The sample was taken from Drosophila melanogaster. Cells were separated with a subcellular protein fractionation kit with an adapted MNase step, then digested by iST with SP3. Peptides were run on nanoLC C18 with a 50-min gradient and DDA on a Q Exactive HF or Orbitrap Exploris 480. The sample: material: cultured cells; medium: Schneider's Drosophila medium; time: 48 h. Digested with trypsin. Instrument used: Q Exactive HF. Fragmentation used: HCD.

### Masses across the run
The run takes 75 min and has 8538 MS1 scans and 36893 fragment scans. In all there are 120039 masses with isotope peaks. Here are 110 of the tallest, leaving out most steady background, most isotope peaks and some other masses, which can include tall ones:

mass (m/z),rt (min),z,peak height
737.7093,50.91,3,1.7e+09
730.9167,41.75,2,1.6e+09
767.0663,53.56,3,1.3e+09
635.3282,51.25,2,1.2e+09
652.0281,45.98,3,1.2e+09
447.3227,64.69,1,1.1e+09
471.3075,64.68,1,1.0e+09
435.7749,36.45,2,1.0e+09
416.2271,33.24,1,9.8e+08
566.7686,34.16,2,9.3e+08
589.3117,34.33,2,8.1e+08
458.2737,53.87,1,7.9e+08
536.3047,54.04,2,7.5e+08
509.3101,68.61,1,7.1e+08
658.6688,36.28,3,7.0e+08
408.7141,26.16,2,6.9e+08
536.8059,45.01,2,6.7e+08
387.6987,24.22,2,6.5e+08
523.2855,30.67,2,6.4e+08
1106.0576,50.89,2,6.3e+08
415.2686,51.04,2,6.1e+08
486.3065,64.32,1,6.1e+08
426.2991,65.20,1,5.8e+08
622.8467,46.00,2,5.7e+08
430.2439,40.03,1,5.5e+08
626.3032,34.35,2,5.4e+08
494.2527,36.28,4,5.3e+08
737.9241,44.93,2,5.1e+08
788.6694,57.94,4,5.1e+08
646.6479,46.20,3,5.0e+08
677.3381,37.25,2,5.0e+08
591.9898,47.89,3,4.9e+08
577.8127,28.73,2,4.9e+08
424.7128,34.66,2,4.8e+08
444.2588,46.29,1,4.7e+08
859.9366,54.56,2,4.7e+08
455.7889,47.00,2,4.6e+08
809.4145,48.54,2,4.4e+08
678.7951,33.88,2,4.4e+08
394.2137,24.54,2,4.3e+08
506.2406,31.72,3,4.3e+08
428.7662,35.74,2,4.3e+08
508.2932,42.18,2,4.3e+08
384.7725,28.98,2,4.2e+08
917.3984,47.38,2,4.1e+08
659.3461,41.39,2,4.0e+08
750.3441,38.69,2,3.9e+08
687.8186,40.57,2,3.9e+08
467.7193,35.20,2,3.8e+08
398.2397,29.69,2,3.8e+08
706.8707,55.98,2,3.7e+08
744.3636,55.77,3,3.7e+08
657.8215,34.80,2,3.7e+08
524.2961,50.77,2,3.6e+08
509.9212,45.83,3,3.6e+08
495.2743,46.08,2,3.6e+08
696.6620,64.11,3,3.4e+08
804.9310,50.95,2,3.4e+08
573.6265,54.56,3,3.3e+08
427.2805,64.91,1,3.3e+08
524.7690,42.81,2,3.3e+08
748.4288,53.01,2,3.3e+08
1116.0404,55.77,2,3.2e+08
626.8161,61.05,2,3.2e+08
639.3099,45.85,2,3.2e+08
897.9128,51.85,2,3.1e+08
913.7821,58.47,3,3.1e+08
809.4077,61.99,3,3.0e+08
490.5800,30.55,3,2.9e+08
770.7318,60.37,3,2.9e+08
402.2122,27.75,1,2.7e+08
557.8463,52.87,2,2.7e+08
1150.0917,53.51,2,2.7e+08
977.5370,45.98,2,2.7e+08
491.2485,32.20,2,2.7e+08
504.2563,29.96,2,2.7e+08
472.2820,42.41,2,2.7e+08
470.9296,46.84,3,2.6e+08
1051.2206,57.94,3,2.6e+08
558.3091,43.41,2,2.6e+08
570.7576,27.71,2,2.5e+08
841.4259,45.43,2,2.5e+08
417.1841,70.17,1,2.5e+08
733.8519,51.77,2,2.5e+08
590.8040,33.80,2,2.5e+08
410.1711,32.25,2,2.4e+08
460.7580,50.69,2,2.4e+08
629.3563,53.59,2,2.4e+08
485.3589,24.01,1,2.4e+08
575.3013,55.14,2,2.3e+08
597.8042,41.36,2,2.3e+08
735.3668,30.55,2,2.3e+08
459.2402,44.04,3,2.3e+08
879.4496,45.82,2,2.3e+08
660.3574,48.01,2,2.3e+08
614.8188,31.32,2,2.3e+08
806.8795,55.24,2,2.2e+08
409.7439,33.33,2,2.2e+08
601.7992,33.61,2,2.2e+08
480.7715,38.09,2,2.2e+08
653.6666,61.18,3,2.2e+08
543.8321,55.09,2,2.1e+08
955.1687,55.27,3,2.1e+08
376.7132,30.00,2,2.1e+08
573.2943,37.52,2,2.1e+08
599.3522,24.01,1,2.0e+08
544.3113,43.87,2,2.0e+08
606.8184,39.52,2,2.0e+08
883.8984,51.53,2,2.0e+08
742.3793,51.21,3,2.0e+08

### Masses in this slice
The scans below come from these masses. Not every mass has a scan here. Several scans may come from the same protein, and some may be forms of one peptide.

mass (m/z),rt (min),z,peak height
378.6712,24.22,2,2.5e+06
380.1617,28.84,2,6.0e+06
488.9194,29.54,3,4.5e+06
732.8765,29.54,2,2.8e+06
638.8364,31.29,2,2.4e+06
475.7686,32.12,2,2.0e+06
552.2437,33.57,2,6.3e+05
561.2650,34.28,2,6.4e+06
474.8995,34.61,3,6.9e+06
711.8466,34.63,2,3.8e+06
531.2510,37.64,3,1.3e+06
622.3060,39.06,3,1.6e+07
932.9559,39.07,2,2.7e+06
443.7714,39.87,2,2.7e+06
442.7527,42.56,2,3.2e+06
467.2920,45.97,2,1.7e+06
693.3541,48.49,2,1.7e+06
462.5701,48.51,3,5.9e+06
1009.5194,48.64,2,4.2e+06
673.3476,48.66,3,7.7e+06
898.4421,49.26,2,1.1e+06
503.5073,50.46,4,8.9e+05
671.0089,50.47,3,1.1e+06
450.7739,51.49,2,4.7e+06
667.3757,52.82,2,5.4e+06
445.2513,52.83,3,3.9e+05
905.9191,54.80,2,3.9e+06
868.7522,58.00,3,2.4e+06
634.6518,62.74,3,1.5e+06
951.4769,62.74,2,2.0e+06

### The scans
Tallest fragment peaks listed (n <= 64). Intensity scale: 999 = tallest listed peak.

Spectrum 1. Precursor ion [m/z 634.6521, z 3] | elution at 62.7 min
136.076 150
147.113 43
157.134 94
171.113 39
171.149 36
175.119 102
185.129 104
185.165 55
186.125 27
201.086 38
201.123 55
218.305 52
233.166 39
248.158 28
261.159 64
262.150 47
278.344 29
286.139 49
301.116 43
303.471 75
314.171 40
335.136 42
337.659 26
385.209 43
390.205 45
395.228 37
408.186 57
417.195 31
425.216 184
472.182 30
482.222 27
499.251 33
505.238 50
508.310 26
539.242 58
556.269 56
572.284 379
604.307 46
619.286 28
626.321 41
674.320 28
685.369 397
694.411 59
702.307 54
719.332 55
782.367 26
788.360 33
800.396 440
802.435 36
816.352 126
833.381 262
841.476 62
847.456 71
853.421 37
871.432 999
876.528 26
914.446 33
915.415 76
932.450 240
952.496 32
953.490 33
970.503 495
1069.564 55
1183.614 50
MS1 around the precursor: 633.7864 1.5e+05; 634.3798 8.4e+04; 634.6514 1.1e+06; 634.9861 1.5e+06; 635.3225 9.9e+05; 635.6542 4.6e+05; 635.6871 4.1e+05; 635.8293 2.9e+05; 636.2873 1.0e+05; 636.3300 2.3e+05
Labelled peaks: y1 +R (175.12); y2 +S (262.15); y3 +Y (425.22); y4 +F (572.28); y5 +L (685.37); y6 +D (800.40); y7 +A (871.43); y8 +V (970.50); y9 +V (1069.56); y10 +N (1183.61); b2 +LA (185.13); b3 +E (314.17); b4 +A (385.21); b5 +N (499.25); b6 +G (556.27); b7 +Y (719.33); b8 +N (833.38); b9 +V (932.45); y3-NH3 (408.19); y7-H2O (853.42); y8-H2O (952.50); b5-NH3 (482.22); b6-NH3 (539.24); b7-NH3 (702.31); b8-NH3 (816.35); b9-H2O (914.45); b9-NH3 (915.42); a2 (157.13); int(VA) (171.11); int(AE) (201.09); int(LF-CO) (233.17); int(LF) (261.16); int(VAD) (286.14); int(NGY) (335.14); imm Y (136.08)
Possible peptides:
* LAEANGYNVVADLFYSR [very high]
From: S-adenosylmethionine decarboxylase proenzyme (SamDC, P91931)

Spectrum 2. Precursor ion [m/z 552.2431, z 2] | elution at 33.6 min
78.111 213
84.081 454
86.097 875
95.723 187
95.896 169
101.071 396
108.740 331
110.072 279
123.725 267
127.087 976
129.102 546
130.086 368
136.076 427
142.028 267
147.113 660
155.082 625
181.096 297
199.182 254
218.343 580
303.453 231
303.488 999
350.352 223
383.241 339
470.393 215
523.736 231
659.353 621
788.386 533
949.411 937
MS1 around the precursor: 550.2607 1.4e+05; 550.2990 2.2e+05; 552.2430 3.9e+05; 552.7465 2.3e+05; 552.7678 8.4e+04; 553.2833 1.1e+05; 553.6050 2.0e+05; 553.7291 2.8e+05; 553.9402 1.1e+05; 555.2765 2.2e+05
Labelled peaks: y1 +K (147.11); y3 +HV (383.24); y5 +EF (659.35); y7 +C[+58.0055]E (949.41); y8++ +P (523.74); b2 +GP (155.08); y1-H2O (129.10); y1-NH3 (130.09); a2 (127.09); imm K-NH3 (84.08); imm H (110.07)
Possible peptides:
* GPC[+58.0055]EEFHVK [high]
From: Filamin-A (cher, Q9VEN1)

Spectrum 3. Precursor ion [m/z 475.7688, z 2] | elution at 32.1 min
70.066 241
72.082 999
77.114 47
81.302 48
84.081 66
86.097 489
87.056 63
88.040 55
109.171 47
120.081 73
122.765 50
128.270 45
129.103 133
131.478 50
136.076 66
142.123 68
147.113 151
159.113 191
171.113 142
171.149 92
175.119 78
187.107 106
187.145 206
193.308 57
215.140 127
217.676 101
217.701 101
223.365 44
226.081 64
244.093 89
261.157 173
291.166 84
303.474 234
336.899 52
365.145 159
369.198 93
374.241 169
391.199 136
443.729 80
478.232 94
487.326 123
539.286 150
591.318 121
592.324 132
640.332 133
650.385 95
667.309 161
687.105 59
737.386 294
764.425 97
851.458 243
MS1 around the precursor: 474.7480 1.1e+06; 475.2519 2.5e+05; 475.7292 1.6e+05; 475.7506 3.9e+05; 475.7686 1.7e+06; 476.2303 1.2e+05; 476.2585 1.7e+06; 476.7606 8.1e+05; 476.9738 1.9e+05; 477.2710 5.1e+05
Labelled peaks: y1 +K (147.11); y2 +N (261.16); y3 +I (374.24); y4 +I (487.33); y5 +Y (650.39); y6 +N (764.43); y7 +S (851.46); b2 +VS (187.11); y1-H2O (129.10); a2 (159.11); int(SNY) (365.15); int(NYI) (391.20); int(SNYI) (478.23); imm V (72.08); imm K-NH3 (84.08); imm L/I (86.10); imm N (87.06); imm Y (136.08)
Possible peptides:
* VSNYIINK [very high]
From: Adapter molecule Crk (Crk, Q9XYM0)

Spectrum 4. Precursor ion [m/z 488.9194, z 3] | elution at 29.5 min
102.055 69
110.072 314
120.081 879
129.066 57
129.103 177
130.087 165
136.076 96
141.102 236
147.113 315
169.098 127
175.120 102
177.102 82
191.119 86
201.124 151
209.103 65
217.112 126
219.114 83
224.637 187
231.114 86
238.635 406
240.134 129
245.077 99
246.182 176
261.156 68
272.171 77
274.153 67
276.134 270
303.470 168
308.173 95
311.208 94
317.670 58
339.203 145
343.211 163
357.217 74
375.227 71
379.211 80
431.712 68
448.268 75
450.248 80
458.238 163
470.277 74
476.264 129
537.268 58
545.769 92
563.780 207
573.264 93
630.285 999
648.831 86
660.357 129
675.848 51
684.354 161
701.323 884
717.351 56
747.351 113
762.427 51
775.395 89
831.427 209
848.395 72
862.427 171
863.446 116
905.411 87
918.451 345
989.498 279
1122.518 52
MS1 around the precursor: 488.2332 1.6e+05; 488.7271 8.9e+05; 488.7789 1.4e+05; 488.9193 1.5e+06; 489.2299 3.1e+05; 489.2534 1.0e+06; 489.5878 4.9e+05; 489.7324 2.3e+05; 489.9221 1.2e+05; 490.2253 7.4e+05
Labelled peaks: y1 +K (147.11); y2 +V (246.18); y3 +E (375.23); y6 +GLD (660.36); y8 +GN (831.43); y9 +S (918.45); y10 +A (989.50); y11++ +H (563.78); y13++ +AV (648.83); y14++ +A (684.35); b2 +PA (169.10); b3 +A (240.13); b4 +V (339.20); b5 +H (476.26); b5++ (238.64); b6++ +A (274.15); b7++ +S (317.67); b10 +GNG (862.43); b10++ (431.71); b12++ +LD (545.77); y1-H2O (129.10); y1-NH3 (130.09); y3-H2O (357.22); a2 (141.10); a4 (311.21); a5 (448.27); int(AVH) (308.17); int(AAVH) (379.21); imm E (102.06); imm H (110.07)
Possible peptides:
* PAAVHASGNGLDEVK [very high]
From: Filamin-A (cher, Q9VEN1)

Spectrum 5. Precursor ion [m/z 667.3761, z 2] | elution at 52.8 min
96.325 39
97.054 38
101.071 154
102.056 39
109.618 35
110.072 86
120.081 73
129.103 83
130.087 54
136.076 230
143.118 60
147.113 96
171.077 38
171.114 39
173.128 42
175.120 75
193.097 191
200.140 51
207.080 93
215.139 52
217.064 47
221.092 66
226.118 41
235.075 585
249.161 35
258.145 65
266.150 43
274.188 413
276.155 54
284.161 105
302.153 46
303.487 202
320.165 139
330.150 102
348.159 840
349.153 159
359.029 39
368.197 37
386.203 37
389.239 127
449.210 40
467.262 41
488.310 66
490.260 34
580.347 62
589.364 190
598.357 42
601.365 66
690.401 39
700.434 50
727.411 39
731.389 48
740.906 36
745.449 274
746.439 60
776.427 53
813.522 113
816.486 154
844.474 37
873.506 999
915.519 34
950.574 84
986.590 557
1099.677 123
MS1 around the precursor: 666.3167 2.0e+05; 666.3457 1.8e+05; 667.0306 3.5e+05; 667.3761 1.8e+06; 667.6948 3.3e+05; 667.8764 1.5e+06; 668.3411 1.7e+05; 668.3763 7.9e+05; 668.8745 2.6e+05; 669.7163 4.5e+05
Labelled peaks: y1 +K (147.11); y2 +E (276.16); y3 +L (389.24); y4 +V (488.31); y5 +T (589.36); y7 +GV (745.45); y8 +A (816.49); y9 +G (873.51); y10 +L (986.59); y11 +L (1099.68); b2 +M[Oxidation]S (235.08); b3 +L (348.16); y1-H2O (129.10); y1-NH3 (130.09); y2-H2O (258.15); b2-CH4SO (171.08); b2-H2O (217.06); b3-CH4SO (284.16); b3-H2O (330.15); a2 (207.08); a3 (320.17); int(LG-CO) (143.12); int(LG) (171.11); imm E (102.06)
Possible peptides:
* M[Oxidation]SLLGAGVTVLEK [very high]
From: ATP-dependent (S)-NAD(P)H-hydrate dehydratase (Naxd, Q9VVW8)
Probable second peptide in the scan: GYQVATGGTDVHLVLVDVR (3+, m/z 667.03): y1 (175.12); b2 (221.09); y2 (274.19); b3 (349.15); y5 (601.37); y6 (700.43); y7 (813.52); y8 (950.57)

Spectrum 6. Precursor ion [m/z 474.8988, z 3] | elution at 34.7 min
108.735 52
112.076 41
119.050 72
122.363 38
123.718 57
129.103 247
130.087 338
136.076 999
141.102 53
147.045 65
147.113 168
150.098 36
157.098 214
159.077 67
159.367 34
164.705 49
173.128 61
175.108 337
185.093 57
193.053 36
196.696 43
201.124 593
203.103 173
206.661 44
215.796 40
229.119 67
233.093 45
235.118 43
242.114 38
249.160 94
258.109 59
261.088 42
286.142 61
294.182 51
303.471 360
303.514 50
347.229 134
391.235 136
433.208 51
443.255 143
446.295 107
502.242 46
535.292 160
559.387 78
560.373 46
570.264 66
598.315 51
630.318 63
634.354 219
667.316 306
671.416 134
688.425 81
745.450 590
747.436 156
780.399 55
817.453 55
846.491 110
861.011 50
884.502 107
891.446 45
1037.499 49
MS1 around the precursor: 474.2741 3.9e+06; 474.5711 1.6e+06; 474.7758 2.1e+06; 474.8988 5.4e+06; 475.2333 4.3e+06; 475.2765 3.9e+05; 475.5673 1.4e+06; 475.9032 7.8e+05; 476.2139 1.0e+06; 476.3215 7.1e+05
Labelled peaks: y1 +K (147.11); y2 +F (294.18); y3 +P (391.24); y5 +GS (535.29); y6 +V (634.35); y7 +I (747.44); y8 +H (884.50); y11++ +NNM[Oxidation] (630.32); y1-H2O (129.10); y1-NH3 (130.09); y11-CH4SO++ (598.32); b2-NH3 (261.09); int(GSP) (242.11); imm Y (136.08)
Possible peptides:
* YNNM[Oxidation]HIVGSPFK [very high]
From: Filamin-A (cher, Q9VEN1)
Probable second peptide in the scan: TTGEIVSIK (2+, m/z 474.27): b2 (203.10); y3 (347.23); y4 (446.30); y5 (559.39); y6 (688.43); y7 (745.45); y8 (846.49)

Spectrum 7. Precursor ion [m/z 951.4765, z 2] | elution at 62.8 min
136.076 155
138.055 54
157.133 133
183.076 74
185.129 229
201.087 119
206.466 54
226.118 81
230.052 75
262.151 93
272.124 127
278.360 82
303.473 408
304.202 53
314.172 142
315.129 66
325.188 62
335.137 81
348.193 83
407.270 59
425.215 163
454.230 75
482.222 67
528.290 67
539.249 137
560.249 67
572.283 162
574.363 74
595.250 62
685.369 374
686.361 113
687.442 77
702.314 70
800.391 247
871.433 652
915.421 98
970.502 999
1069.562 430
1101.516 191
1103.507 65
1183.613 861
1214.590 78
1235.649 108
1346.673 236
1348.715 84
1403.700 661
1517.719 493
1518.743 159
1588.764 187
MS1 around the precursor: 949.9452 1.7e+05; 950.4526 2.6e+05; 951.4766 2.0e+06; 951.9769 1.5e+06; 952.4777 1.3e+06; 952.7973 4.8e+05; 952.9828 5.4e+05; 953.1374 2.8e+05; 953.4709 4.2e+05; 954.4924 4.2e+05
Same neutral mass as scan 1, at another charge and at about the same time. The peaks in common include that scan's y3, y4, y5, y6, y7, y8, y9 and y10.
Labelled peaks: y2 +SR (262.15); y3 +Y (425.22); y4 +F (572.28); y5 +L (685.37); y6 +D (800.39); y7 +A (871.43); y8 +V (970.50); y9 +V (1069.56); y10 +N (1183.61); y11 +Y (1346.67); y12 +G (1403.70); y14 +AN (1588.76); b2 +LA (185.13); b3 +E (314.17); b5-NH3 (482.22); b6-NH3 (539.25); b7-NH3 (702.31); b9-NH3 (915.42); a2 (157.13); int(AE-H2O) (183.08); int(AE) (201.09); int(AEA) (272.12); int(EAN) (315.13); int(NGY) (335.14); imm Y (136.08)
Possible peptides:
* LAEANGYNVVADLFYSR [very high]
From: S-adenosylmethionine decarboxylase proenzyme (SamDC, P91931)

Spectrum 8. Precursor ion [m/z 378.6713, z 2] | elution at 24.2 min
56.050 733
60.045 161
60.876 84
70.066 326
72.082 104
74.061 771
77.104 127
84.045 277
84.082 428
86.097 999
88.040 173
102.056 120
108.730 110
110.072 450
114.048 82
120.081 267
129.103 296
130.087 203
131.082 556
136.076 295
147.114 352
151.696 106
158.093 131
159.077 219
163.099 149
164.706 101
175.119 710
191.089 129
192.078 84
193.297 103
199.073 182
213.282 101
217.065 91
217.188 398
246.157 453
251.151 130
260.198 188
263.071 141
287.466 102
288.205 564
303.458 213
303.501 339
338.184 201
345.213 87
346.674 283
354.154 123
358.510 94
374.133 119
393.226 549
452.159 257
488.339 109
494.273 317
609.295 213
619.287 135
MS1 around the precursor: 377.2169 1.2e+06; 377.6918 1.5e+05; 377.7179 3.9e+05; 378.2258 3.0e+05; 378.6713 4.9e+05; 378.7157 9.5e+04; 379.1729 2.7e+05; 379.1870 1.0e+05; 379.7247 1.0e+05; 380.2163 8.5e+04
Labelled peaks: no assignments
Possible peptides: unassigned

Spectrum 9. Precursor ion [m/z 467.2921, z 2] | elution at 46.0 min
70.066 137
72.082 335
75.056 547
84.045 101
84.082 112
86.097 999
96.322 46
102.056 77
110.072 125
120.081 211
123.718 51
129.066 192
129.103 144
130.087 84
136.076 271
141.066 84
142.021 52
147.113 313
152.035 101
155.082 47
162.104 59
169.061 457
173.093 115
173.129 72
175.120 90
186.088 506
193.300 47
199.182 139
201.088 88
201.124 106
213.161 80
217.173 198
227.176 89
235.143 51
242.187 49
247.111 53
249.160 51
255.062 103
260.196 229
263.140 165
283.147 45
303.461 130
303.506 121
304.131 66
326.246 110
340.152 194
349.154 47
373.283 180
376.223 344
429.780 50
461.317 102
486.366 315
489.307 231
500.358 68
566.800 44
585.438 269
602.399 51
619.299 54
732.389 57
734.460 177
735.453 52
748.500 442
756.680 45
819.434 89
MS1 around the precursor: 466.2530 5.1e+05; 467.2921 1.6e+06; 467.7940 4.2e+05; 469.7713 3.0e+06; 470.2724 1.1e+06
Labelled peaks: y1 +K (147.11); y2 +I (260.20); y3 +L (373.28); y4 +L (486.37); y5 +V (585.44); y6 +Y (748.50); b2 +GQ (186.09); b3 +Y (349.15); y1-H2O (129.10); y1-NH3 (130.09); y2-H2O (242.19); b2-NH3 (169.06); int(LL-CO) (199.18); int(VL) (213.16); int(LL) (227.18); int(YV-CO) (235.14); int(YV) (263.14); int(VLL) (326.25); int(YVL) (376.22); int(YVLL) (489.31); imm V (72.08); imm Q-NH3 (84.05); imm K-NH3 (84.08); imm L/I (86.10); imm Y (136.08)
Possible peptides:
* GQYVLLIK [very high]
From: Filamin-A (cher, Q9VEN1)

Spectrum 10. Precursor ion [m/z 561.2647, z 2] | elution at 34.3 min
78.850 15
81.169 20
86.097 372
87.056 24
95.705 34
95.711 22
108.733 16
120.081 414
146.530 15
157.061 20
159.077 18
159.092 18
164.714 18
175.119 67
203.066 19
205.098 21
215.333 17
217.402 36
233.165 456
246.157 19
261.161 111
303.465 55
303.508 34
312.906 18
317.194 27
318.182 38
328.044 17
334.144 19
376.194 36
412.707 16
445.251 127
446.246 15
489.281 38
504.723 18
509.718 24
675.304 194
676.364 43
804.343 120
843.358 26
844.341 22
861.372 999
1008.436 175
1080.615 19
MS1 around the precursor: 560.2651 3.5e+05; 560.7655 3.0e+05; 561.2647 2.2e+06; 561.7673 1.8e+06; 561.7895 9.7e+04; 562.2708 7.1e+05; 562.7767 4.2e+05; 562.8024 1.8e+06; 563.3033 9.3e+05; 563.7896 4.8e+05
Labelled peaks: y1 +R (175.12); y2 +A (246.16); y3 +A (317.19); y4 +Q (445.25); y6 +DD (675.30); y7 +E (804.34); y8 +G (861.37); y9 +F (1008.44); y9++ (504.72); b2 +LF (261.16); b3 +G (318.18); y8-H2O (843.36); y8-NH3 (844.34); a2 (233.17); int(FG) (205.10); imm L/I (86.10); imm F (120.08)
Possible peptides:
* LFGEDDQAAR [very high]
From: ATP-dependent (S)-NAD(P)H-hydrate dehydratase (Naxd, Q9VVW8)

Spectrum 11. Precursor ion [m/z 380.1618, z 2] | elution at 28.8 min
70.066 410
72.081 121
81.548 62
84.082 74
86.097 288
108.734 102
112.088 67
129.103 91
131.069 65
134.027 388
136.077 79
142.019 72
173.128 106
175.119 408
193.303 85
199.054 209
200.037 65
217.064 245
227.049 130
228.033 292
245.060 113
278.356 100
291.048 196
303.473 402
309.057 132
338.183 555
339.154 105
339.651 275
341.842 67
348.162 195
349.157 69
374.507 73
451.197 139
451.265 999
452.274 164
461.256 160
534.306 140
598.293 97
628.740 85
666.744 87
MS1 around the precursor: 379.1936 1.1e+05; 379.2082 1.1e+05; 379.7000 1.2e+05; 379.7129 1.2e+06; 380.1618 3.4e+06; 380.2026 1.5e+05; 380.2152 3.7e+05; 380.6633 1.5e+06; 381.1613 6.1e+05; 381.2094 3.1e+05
Labelled peaks: no assignments
Possible peptides: not identified

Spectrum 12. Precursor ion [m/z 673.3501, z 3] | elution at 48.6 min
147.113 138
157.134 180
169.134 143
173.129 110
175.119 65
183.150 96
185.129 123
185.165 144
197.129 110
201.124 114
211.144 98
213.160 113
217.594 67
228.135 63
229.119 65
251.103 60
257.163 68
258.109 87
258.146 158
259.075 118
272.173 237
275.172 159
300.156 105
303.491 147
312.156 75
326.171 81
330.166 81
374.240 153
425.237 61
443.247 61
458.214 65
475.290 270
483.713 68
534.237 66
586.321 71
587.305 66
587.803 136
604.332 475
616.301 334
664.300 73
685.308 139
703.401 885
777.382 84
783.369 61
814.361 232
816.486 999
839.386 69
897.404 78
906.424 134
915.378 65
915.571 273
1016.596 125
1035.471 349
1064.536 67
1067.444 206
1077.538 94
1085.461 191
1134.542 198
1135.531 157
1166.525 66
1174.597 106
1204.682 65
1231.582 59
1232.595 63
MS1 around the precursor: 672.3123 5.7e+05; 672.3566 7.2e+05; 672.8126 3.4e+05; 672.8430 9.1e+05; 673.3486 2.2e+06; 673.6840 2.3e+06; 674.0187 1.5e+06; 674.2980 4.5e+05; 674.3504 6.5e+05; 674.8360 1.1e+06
Labelled peaks: y1 +K (147.11); y2 +Q (275.17); y3 +V (374.24); y4 +T (475.29); y5 +E (604.33); y6 +V (703.40); y7 +I (816.49); y9 +TV (1016.60); y11 +TS (1204.68); b2 +LA (185.13); b3 +D (300.16); b8 (814.36); y2-H2O (257.16); y2-NH3 (258.15); y5-H2O (586.32); y5-NH3 (587.31); b9-H2O (897.40); a2 (157.13); int(TV-CO) (173.13); int(VI-CO) (185.17); int(TV) (201.12); int(VI) (213.16); int(VQ) (228.14); int(VE) (229.12); int(QE) (258.11); int(VET-H2O) (312.16); int(VET) (330.17)
Possible peptides:
* LADEGAQETSTVIVETVQK [very high]
From: Filamin-A (cher, Q9VEN1)

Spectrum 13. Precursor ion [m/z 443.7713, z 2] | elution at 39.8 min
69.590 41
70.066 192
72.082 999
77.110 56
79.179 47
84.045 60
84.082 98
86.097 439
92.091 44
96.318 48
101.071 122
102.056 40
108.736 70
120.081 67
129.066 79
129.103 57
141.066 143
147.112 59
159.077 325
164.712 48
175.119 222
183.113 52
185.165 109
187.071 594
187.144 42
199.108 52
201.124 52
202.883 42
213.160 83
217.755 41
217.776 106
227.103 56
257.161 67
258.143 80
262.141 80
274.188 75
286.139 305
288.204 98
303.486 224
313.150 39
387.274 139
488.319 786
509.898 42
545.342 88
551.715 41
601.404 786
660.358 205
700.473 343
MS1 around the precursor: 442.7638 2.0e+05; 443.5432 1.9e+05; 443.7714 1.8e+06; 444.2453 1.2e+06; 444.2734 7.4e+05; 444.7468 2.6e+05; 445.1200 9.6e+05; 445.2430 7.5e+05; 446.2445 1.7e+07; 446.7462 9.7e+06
Labelled peaks: y1 +R (175.12); y2 +V (274.19); y3 +I (387.27); y4 +T (488.32); y5 +L (601.40); y6 +V (700.47); b2 +GE (187.07); b3 +V (286.14); y2-NH3 (257.16); a2 (159.08); a3 (258.14); int(VL-CO) (185.17); int(VL) (213.16); imm V (72.08); imm E-H2O (84.05); imm L/I (86.10); imm E (102.06)
Possible peptides:
* GEVLTIVR [very high]
From: Adapter molecule Crk (Crk, Q9XYM0)

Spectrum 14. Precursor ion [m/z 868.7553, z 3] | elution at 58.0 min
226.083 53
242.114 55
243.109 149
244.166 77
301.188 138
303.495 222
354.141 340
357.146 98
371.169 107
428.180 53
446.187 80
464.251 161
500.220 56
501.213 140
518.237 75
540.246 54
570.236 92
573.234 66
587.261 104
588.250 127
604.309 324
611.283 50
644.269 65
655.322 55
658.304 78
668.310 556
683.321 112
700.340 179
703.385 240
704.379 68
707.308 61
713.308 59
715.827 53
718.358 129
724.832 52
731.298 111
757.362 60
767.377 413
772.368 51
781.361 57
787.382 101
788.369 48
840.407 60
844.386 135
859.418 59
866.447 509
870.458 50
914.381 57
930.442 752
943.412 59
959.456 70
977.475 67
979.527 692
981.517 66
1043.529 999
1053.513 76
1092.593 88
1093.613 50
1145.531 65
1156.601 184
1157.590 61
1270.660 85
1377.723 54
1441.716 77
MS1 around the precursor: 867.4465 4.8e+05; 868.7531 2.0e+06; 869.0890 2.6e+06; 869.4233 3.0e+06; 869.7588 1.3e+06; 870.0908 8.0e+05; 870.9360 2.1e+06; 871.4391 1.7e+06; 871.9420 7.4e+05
Labelled peaks: y2 +PK (244.17); y3 +G (301.19); y4 +Y (464.25); y5 +M[Oxidation] (611.28); y6 +G (668.31); y7 +V (767.38); y8 +Y (930.44); y9 +L (1043.53); y10 +I (1156.60); y11 +N (1270.66); y13 +GN (1441.72); b2 +QN (243.11); b3 +Q (371.17); b4 +F (518.24); b6 +SI (718.36); b9 +SAT (977.48); y6-CH4SO (604.31); y8-CH4SO (866.45); y9-CH4SO (979.53); y13-CH4SO (1377.72); b2-NH3 (226.08); b3-NH3 (354.14); b4-H2O (500.22); b4-NH3 (501.21); b5-H2O (587.26); b5-NH3 (588.25); b6-H2O (700.34); b7-H2O (787.38); b7-NH3 (788.37); b9-H2O (959.46); b11-H2O (1145.53)
Possible peptides:
* QNQFSISATDAGNNILYVGM[Oxidation]YGPK [very high]
From: Filamin-A (cher, Q9VEN1)

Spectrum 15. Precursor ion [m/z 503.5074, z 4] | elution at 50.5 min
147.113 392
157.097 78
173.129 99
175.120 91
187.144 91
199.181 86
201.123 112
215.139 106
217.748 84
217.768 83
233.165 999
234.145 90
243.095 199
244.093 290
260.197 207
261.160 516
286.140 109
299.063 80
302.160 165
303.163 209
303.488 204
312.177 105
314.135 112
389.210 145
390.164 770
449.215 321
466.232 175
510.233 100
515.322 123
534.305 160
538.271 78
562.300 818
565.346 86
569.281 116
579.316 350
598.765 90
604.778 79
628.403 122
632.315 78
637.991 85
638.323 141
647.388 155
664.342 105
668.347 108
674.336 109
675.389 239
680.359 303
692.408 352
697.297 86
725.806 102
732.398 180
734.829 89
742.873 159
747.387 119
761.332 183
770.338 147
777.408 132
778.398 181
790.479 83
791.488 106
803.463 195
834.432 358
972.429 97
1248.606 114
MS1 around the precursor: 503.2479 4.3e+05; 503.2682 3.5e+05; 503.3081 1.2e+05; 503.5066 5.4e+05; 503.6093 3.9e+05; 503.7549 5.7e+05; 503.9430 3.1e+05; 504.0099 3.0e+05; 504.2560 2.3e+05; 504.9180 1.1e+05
Labelled peaks: y1 +K (147.11); y2 +I (260.20); y3++ +I (187.14); y8 (803.46); y11 +FC[+58.0055]H (1248.61); y12++ +V (674.34); y13++ +H (742.87); b2 +VG (157.10); b7 (664.34); b11++ (604.78)
Possible peptides:
* VGADLAHVFC[+58.0055]HSNASAIIK [high]
From: ATP-dependent (S)-NAD(P)H-hydrate dehydratase (Naxd, Q9VVW8)

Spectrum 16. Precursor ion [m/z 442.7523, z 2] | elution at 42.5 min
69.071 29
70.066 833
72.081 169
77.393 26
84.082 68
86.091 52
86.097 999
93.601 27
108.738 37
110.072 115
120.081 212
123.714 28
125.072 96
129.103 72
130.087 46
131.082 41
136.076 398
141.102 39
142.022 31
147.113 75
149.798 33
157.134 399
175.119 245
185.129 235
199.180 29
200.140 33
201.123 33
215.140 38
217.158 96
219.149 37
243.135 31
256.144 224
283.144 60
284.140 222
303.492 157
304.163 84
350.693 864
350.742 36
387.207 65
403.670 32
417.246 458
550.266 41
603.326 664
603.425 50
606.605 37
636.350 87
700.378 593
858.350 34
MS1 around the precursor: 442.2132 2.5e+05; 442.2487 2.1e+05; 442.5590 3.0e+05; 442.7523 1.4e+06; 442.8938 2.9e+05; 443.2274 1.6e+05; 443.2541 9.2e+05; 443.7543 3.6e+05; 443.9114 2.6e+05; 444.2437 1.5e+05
Labelled peaks: y1 +R (175.12); y2 +E (304.16); y3 +L (417.25); y4 +W (603.33); y5 +P (700.38); y5++ (350.69); b2 +IA (185.13); a2 (157.13); int(LE-CO) (215.14); int(LE) (243.14); int(PW-CO) (256.14); int(PW) (284.14); imm P (70.07); imm L/I (86.10)
Possible peptides:
* IAPWLER [very high]
From: ATP-dependent (S)-NAD(P)H-hydrate dehydratase (Naxd, Q9VVW8)

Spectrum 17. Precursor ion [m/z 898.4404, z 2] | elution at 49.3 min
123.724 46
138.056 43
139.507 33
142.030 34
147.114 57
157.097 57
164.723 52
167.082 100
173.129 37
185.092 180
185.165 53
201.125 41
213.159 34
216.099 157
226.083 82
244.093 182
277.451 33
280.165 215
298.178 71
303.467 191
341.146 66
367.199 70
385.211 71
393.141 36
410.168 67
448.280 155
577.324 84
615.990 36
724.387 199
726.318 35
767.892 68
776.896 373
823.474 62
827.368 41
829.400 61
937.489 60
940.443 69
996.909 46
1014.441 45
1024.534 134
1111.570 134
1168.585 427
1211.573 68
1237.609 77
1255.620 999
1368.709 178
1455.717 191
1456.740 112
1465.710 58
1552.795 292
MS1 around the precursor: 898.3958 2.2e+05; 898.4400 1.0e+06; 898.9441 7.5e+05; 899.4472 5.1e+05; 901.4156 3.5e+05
Labelled peaks: y1 +K (147.11); y4 +STL (448.28); y5 +E (577.32); y6 +F (724.39); y8 +NV (937.49); y9 +S (1024.53); y10 +S (1111.57); y11 +G (1168.59); y12 +S (1255.62); y13 +I (1368.71); y14 +S (1455.72); y15 +P (1552.80); y15++ (776.90); b2 +NE (244.09); b3 +P (341.15); y12-H2O (1237.61); y15-H2O++ (767.89); b2-H2O (226.08); b4-H2O (410.17); a2 (216.10); int(PS-CO) (157.10); int(PS-H2O) (167.08); int(SI-CO) (173.13); int(PS) (185.09); int(SI) (201.13); int(PSI-H2O) (280.17); int(PSI) (298.18); int(PSIS) (385.21)
Possible peptides:
* NEPSISGSSNVFESTLK [very high]
From: Adapter molecule Crk (Crk, Q9XYM0)

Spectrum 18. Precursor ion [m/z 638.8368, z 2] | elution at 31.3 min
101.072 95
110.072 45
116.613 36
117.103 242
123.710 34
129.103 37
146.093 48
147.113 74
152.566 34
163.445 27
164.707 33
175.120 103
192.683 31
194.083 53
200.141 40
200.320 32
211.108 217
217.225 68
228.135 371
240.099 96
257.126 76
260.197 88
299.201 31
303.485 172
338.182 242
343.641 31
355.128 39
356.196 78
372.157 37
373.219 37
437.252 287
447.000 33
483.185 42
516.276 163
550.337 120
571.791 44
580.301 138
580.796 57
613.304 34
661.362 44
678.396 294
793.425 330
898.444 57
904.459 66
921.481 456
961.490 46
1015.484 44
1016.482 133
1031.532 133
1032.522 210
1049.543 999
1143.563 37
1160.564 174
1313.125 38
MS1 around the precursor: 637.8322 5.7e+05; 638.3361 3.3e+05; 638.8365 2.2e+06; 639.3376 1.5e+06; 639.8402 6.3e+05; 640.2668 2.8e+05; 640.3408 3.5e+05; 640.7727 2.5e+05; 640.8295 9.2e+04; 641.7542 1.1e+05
Labelled peaks: y1 +R (175.12); y2 +Y (338.18); y3 +V (437.25); y4 +I (550.34); y5 +Q (678.40); y6 +D (793.43); y7 +Q (921.48); y8 +Q (1049.54); b2 +VQ (228.14); b3 +Q (356.20); y5-NH3 (661.36); y7-NH3 (904.46); y8-H2O (1031.53); y8-NH3 (1032.52); y9-NH3 (1160.56); y9-H2O++ (580.30); y9-NH3++ (580.80); b2-NH3 (211.11); a2 (200.14); int(QQ) (257.13); imm Q (101.07)
Possible peptides:
* VQQQDQIVYR [very high]
From: Adapter molecule Crk (Crk, Q9XYM0)

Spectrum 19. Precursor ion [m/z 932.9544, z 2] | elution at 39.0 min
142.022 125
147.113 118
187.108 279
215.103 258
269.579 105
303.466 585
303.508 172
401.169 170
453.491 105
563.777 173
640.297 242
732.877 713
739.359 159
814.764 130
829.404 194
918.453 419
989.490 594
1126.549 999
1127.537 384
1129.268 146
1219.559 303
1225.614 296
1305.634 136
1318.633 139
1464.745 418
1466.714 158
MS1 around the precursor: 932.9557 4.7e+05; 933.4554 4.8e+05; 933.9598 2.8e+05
Against scan 4, this peptide measures about 400.16 Da heavier. The peaks in common include scan 4's y1, y9, y10 and y11++. Moved by the same mass: scan 4's b3 to 640.30 (b7 here), b4 to 739.36 (b8 here).
Labelled peaks: y1 +K (147.11); y9 (918.45); y10 +A (989.49); y11 +H (1126.55); y11++ (563.78); y12 +V (1225.61); y15 +PAA (1464.75); y15++ (732.88); b2 +DV (215.10); b4 +AD (401.17); b7 +PAA (640.30); b8 +V (739.36); a2 (187.11)
Possible peptides:
* DVADPAAVHASGNGLDEVK [high]
From: Filamin-A (cher, Q9VEN1)

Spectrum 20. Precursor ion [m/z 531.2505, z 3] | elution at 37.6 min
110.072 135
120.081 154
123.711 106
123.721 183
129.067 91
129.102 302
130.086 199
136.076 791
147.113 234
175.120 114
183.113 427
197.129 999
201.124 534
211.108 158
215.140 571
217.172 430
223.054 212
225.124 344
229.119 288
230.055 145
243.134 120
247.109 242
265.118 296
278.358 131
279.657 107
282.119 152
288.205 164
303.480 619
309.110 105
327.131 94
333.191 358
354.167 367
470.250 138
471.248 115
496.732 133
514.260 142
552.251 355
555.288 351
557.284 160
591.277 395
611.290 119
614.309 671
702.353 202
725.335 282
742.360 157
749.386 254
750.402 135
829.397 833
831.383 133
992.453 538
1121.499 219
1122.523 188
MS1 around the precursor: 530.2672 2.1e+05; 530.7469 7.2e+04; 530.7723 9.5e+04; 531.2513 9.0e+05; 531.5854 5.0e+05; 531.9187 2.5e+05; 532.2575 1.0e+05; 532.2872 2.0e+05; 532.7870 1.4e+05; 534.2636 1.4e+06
Labelled peaks: y1 +K (147.11); y2 +W (333.19); y3 +H (470.25); y4 +S (557.28); y5 +G (614.31); y6 +Q (742.36); y7 +S (829.40); y8 +Y (992.45); y8++ (496.73); y9 +E (1121.50); b2 +EL (243.13); b4 +EV (471.25); y1-H2O (129.10); y1-NH3 (130.09); y6-NH3 (725.34); y9-H2O++ (552.25); b2-H2O (225.12); b3-H2O (354.17); a2 (215.14); int(EV-CO) (201.12); int(EV-H2O) (211.11); int(EV) (229.12); int(GSH) (282.12); imm H (110.07); imm Y (136.08)
Possible peptides:
* ELEVEYSQGSHWK [very high]
From: S-adenosylmethionine decarboxylase proenzyme (SamDC, P91931)

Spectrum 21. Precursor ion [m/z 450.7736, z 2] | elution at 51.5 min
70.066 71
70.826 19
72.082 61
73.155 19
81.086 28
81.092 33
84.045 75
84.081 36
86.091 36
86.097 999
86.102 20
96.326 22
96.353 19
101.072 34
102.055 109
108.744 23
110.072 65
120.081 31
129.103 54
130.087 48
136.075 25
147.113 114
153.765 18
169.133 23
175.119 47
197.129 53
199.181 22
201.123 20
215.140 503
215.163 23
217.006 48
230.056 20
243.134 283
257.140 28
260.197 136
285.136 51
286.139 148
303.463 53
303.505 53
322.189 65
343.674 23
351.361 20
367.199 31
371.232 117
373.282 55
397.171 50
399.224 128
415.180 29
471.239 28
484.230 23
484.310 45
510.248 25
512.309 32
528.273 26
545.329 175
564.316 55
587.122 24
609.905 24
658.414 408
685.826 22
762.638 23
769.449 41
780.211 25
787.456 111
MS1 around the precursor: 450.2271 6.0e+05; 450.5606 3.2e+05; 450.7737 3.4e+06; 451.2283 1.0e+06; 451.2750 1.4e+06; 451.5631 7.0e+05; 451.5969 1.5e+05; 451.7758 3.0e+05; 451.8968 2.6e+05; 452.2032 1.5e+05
Labelled peaks: y1 +K (147.11); y2 +I (260.20); y3 +I (373.28); y5 +GD (545.33); y6 +I (658.41); y7 +E (787.46); b2 +LE (243.13); b5 +IGD (528.27); y1-H2O (129.10); y1-NH3 (130.09); y7-H2O (769.45); a2 (215.14); int(IGD) (286.14); int(IGDI) (399.22); int(EIGD) (415.18); imm E-H2O (84.05); imm K-NH3 (84.08); imm L/I (86.10); imm E (102.06)
Possible peptides:
* LEIGDIIK [very high]
From: Adapter molecule Crk (Crk, Q9XYM0)

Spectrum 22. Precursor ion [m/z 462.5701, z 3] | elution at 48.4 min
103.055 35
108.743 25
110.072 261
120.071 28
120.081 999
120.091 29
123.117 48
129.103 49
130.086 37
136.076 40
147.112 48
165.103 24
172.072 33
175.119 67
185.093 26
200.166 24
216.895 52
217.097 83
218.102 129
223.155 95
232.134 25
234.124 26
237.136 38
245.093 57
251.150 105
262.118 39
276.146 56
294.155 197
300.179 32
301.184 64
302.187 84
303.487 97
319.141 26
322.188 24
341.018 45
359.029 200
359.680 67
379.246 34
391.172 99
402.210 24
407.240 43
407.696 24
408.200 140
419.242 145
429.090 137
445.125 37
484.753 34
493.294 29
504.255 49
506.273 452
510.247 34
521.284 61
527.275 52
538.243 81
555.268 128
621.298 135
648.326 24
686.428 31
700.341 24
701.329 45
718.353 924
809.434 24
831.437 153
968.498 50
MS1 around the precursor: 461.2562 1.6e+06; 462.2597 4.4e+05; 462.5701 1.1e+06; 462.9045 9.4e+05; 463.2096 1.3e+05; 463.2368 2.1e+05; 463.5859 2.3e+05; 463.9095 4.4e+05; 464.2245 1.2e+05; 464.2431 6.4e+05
Labelled peaks: y1 +R (175.12); y2 +F (322.19); y3 +P (419.24); y4 +S (506.27); y5 +D (621.30); y6 +P (718.35); y6++ (359.68); y7 +I (831.44); y8 +H (968.50); y8++ (484.75); b2 +FN (262.12); b3 +G (319.14); b5 +VH (555.27); y3-NH3 (402.21); y6-H2O (700.34); y6-NH3 (701.33); b2-NH3 (245.09); b5-NH3 (538.24); a2 (234.12); a5 (527.28); int(NG) (172.07); int(SP) (185.09); int(HI-CO) (223.16); int(VH) (237.14); int(HI) (251.15); int(GVH) (294.16); int(GVHI) (407.24); int(NGVH) (408.20); imm H (110.07); imm F (120.08)
Possible peptides:
* FNGVHIPDSPFR [very high]
From: Filamin-A (cher, Q9VEN1)

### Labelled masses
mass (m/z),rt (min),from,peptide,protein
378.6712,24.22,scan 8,no label,-
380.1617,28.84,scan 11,no label,-
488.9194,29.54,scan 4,PAAVHASGNGLDEVK,cher
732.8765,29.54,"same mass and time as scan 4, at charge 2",PAAVHASGNGLDEVK,cher
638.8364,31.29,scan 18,VQQQDQIVYR,Crk
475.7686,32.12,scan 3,VSNYIINK,Crk
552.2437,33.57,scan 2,GPC[+58.0055]EEFHVK,cher
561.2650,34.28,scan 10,LFGEDDQAAR,Naxd
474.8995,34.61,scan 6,YNNM[Oxidation]HIVGSPFK,cher
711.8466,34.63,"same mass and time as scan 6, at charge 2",YNNM[Oxidation]HIVGSPFK,cher
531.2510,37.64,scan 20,ELEVEYSQGSHWK,SamDC
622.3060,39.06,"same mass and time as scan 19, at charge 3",DVADPAAVHASGNGLDEVK,cher
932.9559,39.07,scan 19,DVADPAAVHASGNGLDEVK,cher
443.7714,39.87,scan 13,GEVLTIVR,Crk
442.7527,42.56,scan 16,IAPWLER,Naxd
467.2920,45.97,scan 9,GQYVLLIK,cher
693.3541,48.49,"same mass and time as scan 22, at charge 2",FNGVHIPDSPFR,cher
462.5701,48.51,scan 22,FNGVHIPDSPFR,cher
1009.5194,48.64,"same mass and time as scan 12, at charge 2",LADEGAQETSTVIVETVQK,cher
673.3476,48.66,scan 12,LADEGAQETSTVIVETVQK,cher
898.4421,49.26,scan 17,NEPSISGSSNVFESTLK,Crk
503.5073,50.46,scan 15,VGADLAHVFC[+58.0055]HSNASAIIK,Naxd
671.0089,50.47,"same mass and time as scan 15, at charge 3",VGADLAHVFC[+58.0055]HSNASAIIK,Naxd
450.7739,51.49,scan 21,LEIGDIIK,Crk
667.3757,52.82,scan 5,M[Oxidation]SLLGAGVTVLEK,Naxd
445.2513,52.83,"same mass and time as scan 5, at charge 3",M[Oxidation]SLLGAGVTVLEK,Naxd
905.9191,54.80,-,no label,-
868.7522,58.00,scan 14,QNQFSISATDAGNNILYVGM[Oxidation]YGPK,cher
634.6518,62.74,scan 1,LAEANGYNVVADLFYSR,SamDC
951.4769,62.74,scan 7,LAEANGYNVVADLFYSR,SamDC

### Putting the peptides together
- Scans 1, 7 and 20: 2 peptides of S-adenosylmethionine decarboxylase proenzyme (SamDC, P91931). These scans cover residues 95-111 and 306-318 of its 347 residues.
- Scans 2, 4, 6, 9, 12, 14, 19 and 22: 8 peptides of Filamin-A (cher, Q9VEN1). These scans cover residues 1972-1983, 1989-2007, 2065-2076, 2084-2102, 2139-2171 and 2188-2195 of its 2210 residues.
- Scans 3, 13, 17, 18 and 21: 5 peptides of Adapter molecule Crk (Crk, Q9XYM0). These scans cover residues 57-74, 130-137, 176-192 and 222-229 of its 271 residues.
- Scans 5, 10, 15 and 16: 4 peptides of ATP-dependent (S)-NAD(P)H-hydrate dehydratase (Naxd, Q9VVW8). These scans cover residues 60-78, 99-105, 174-183 and 186-198 of its 300 residues.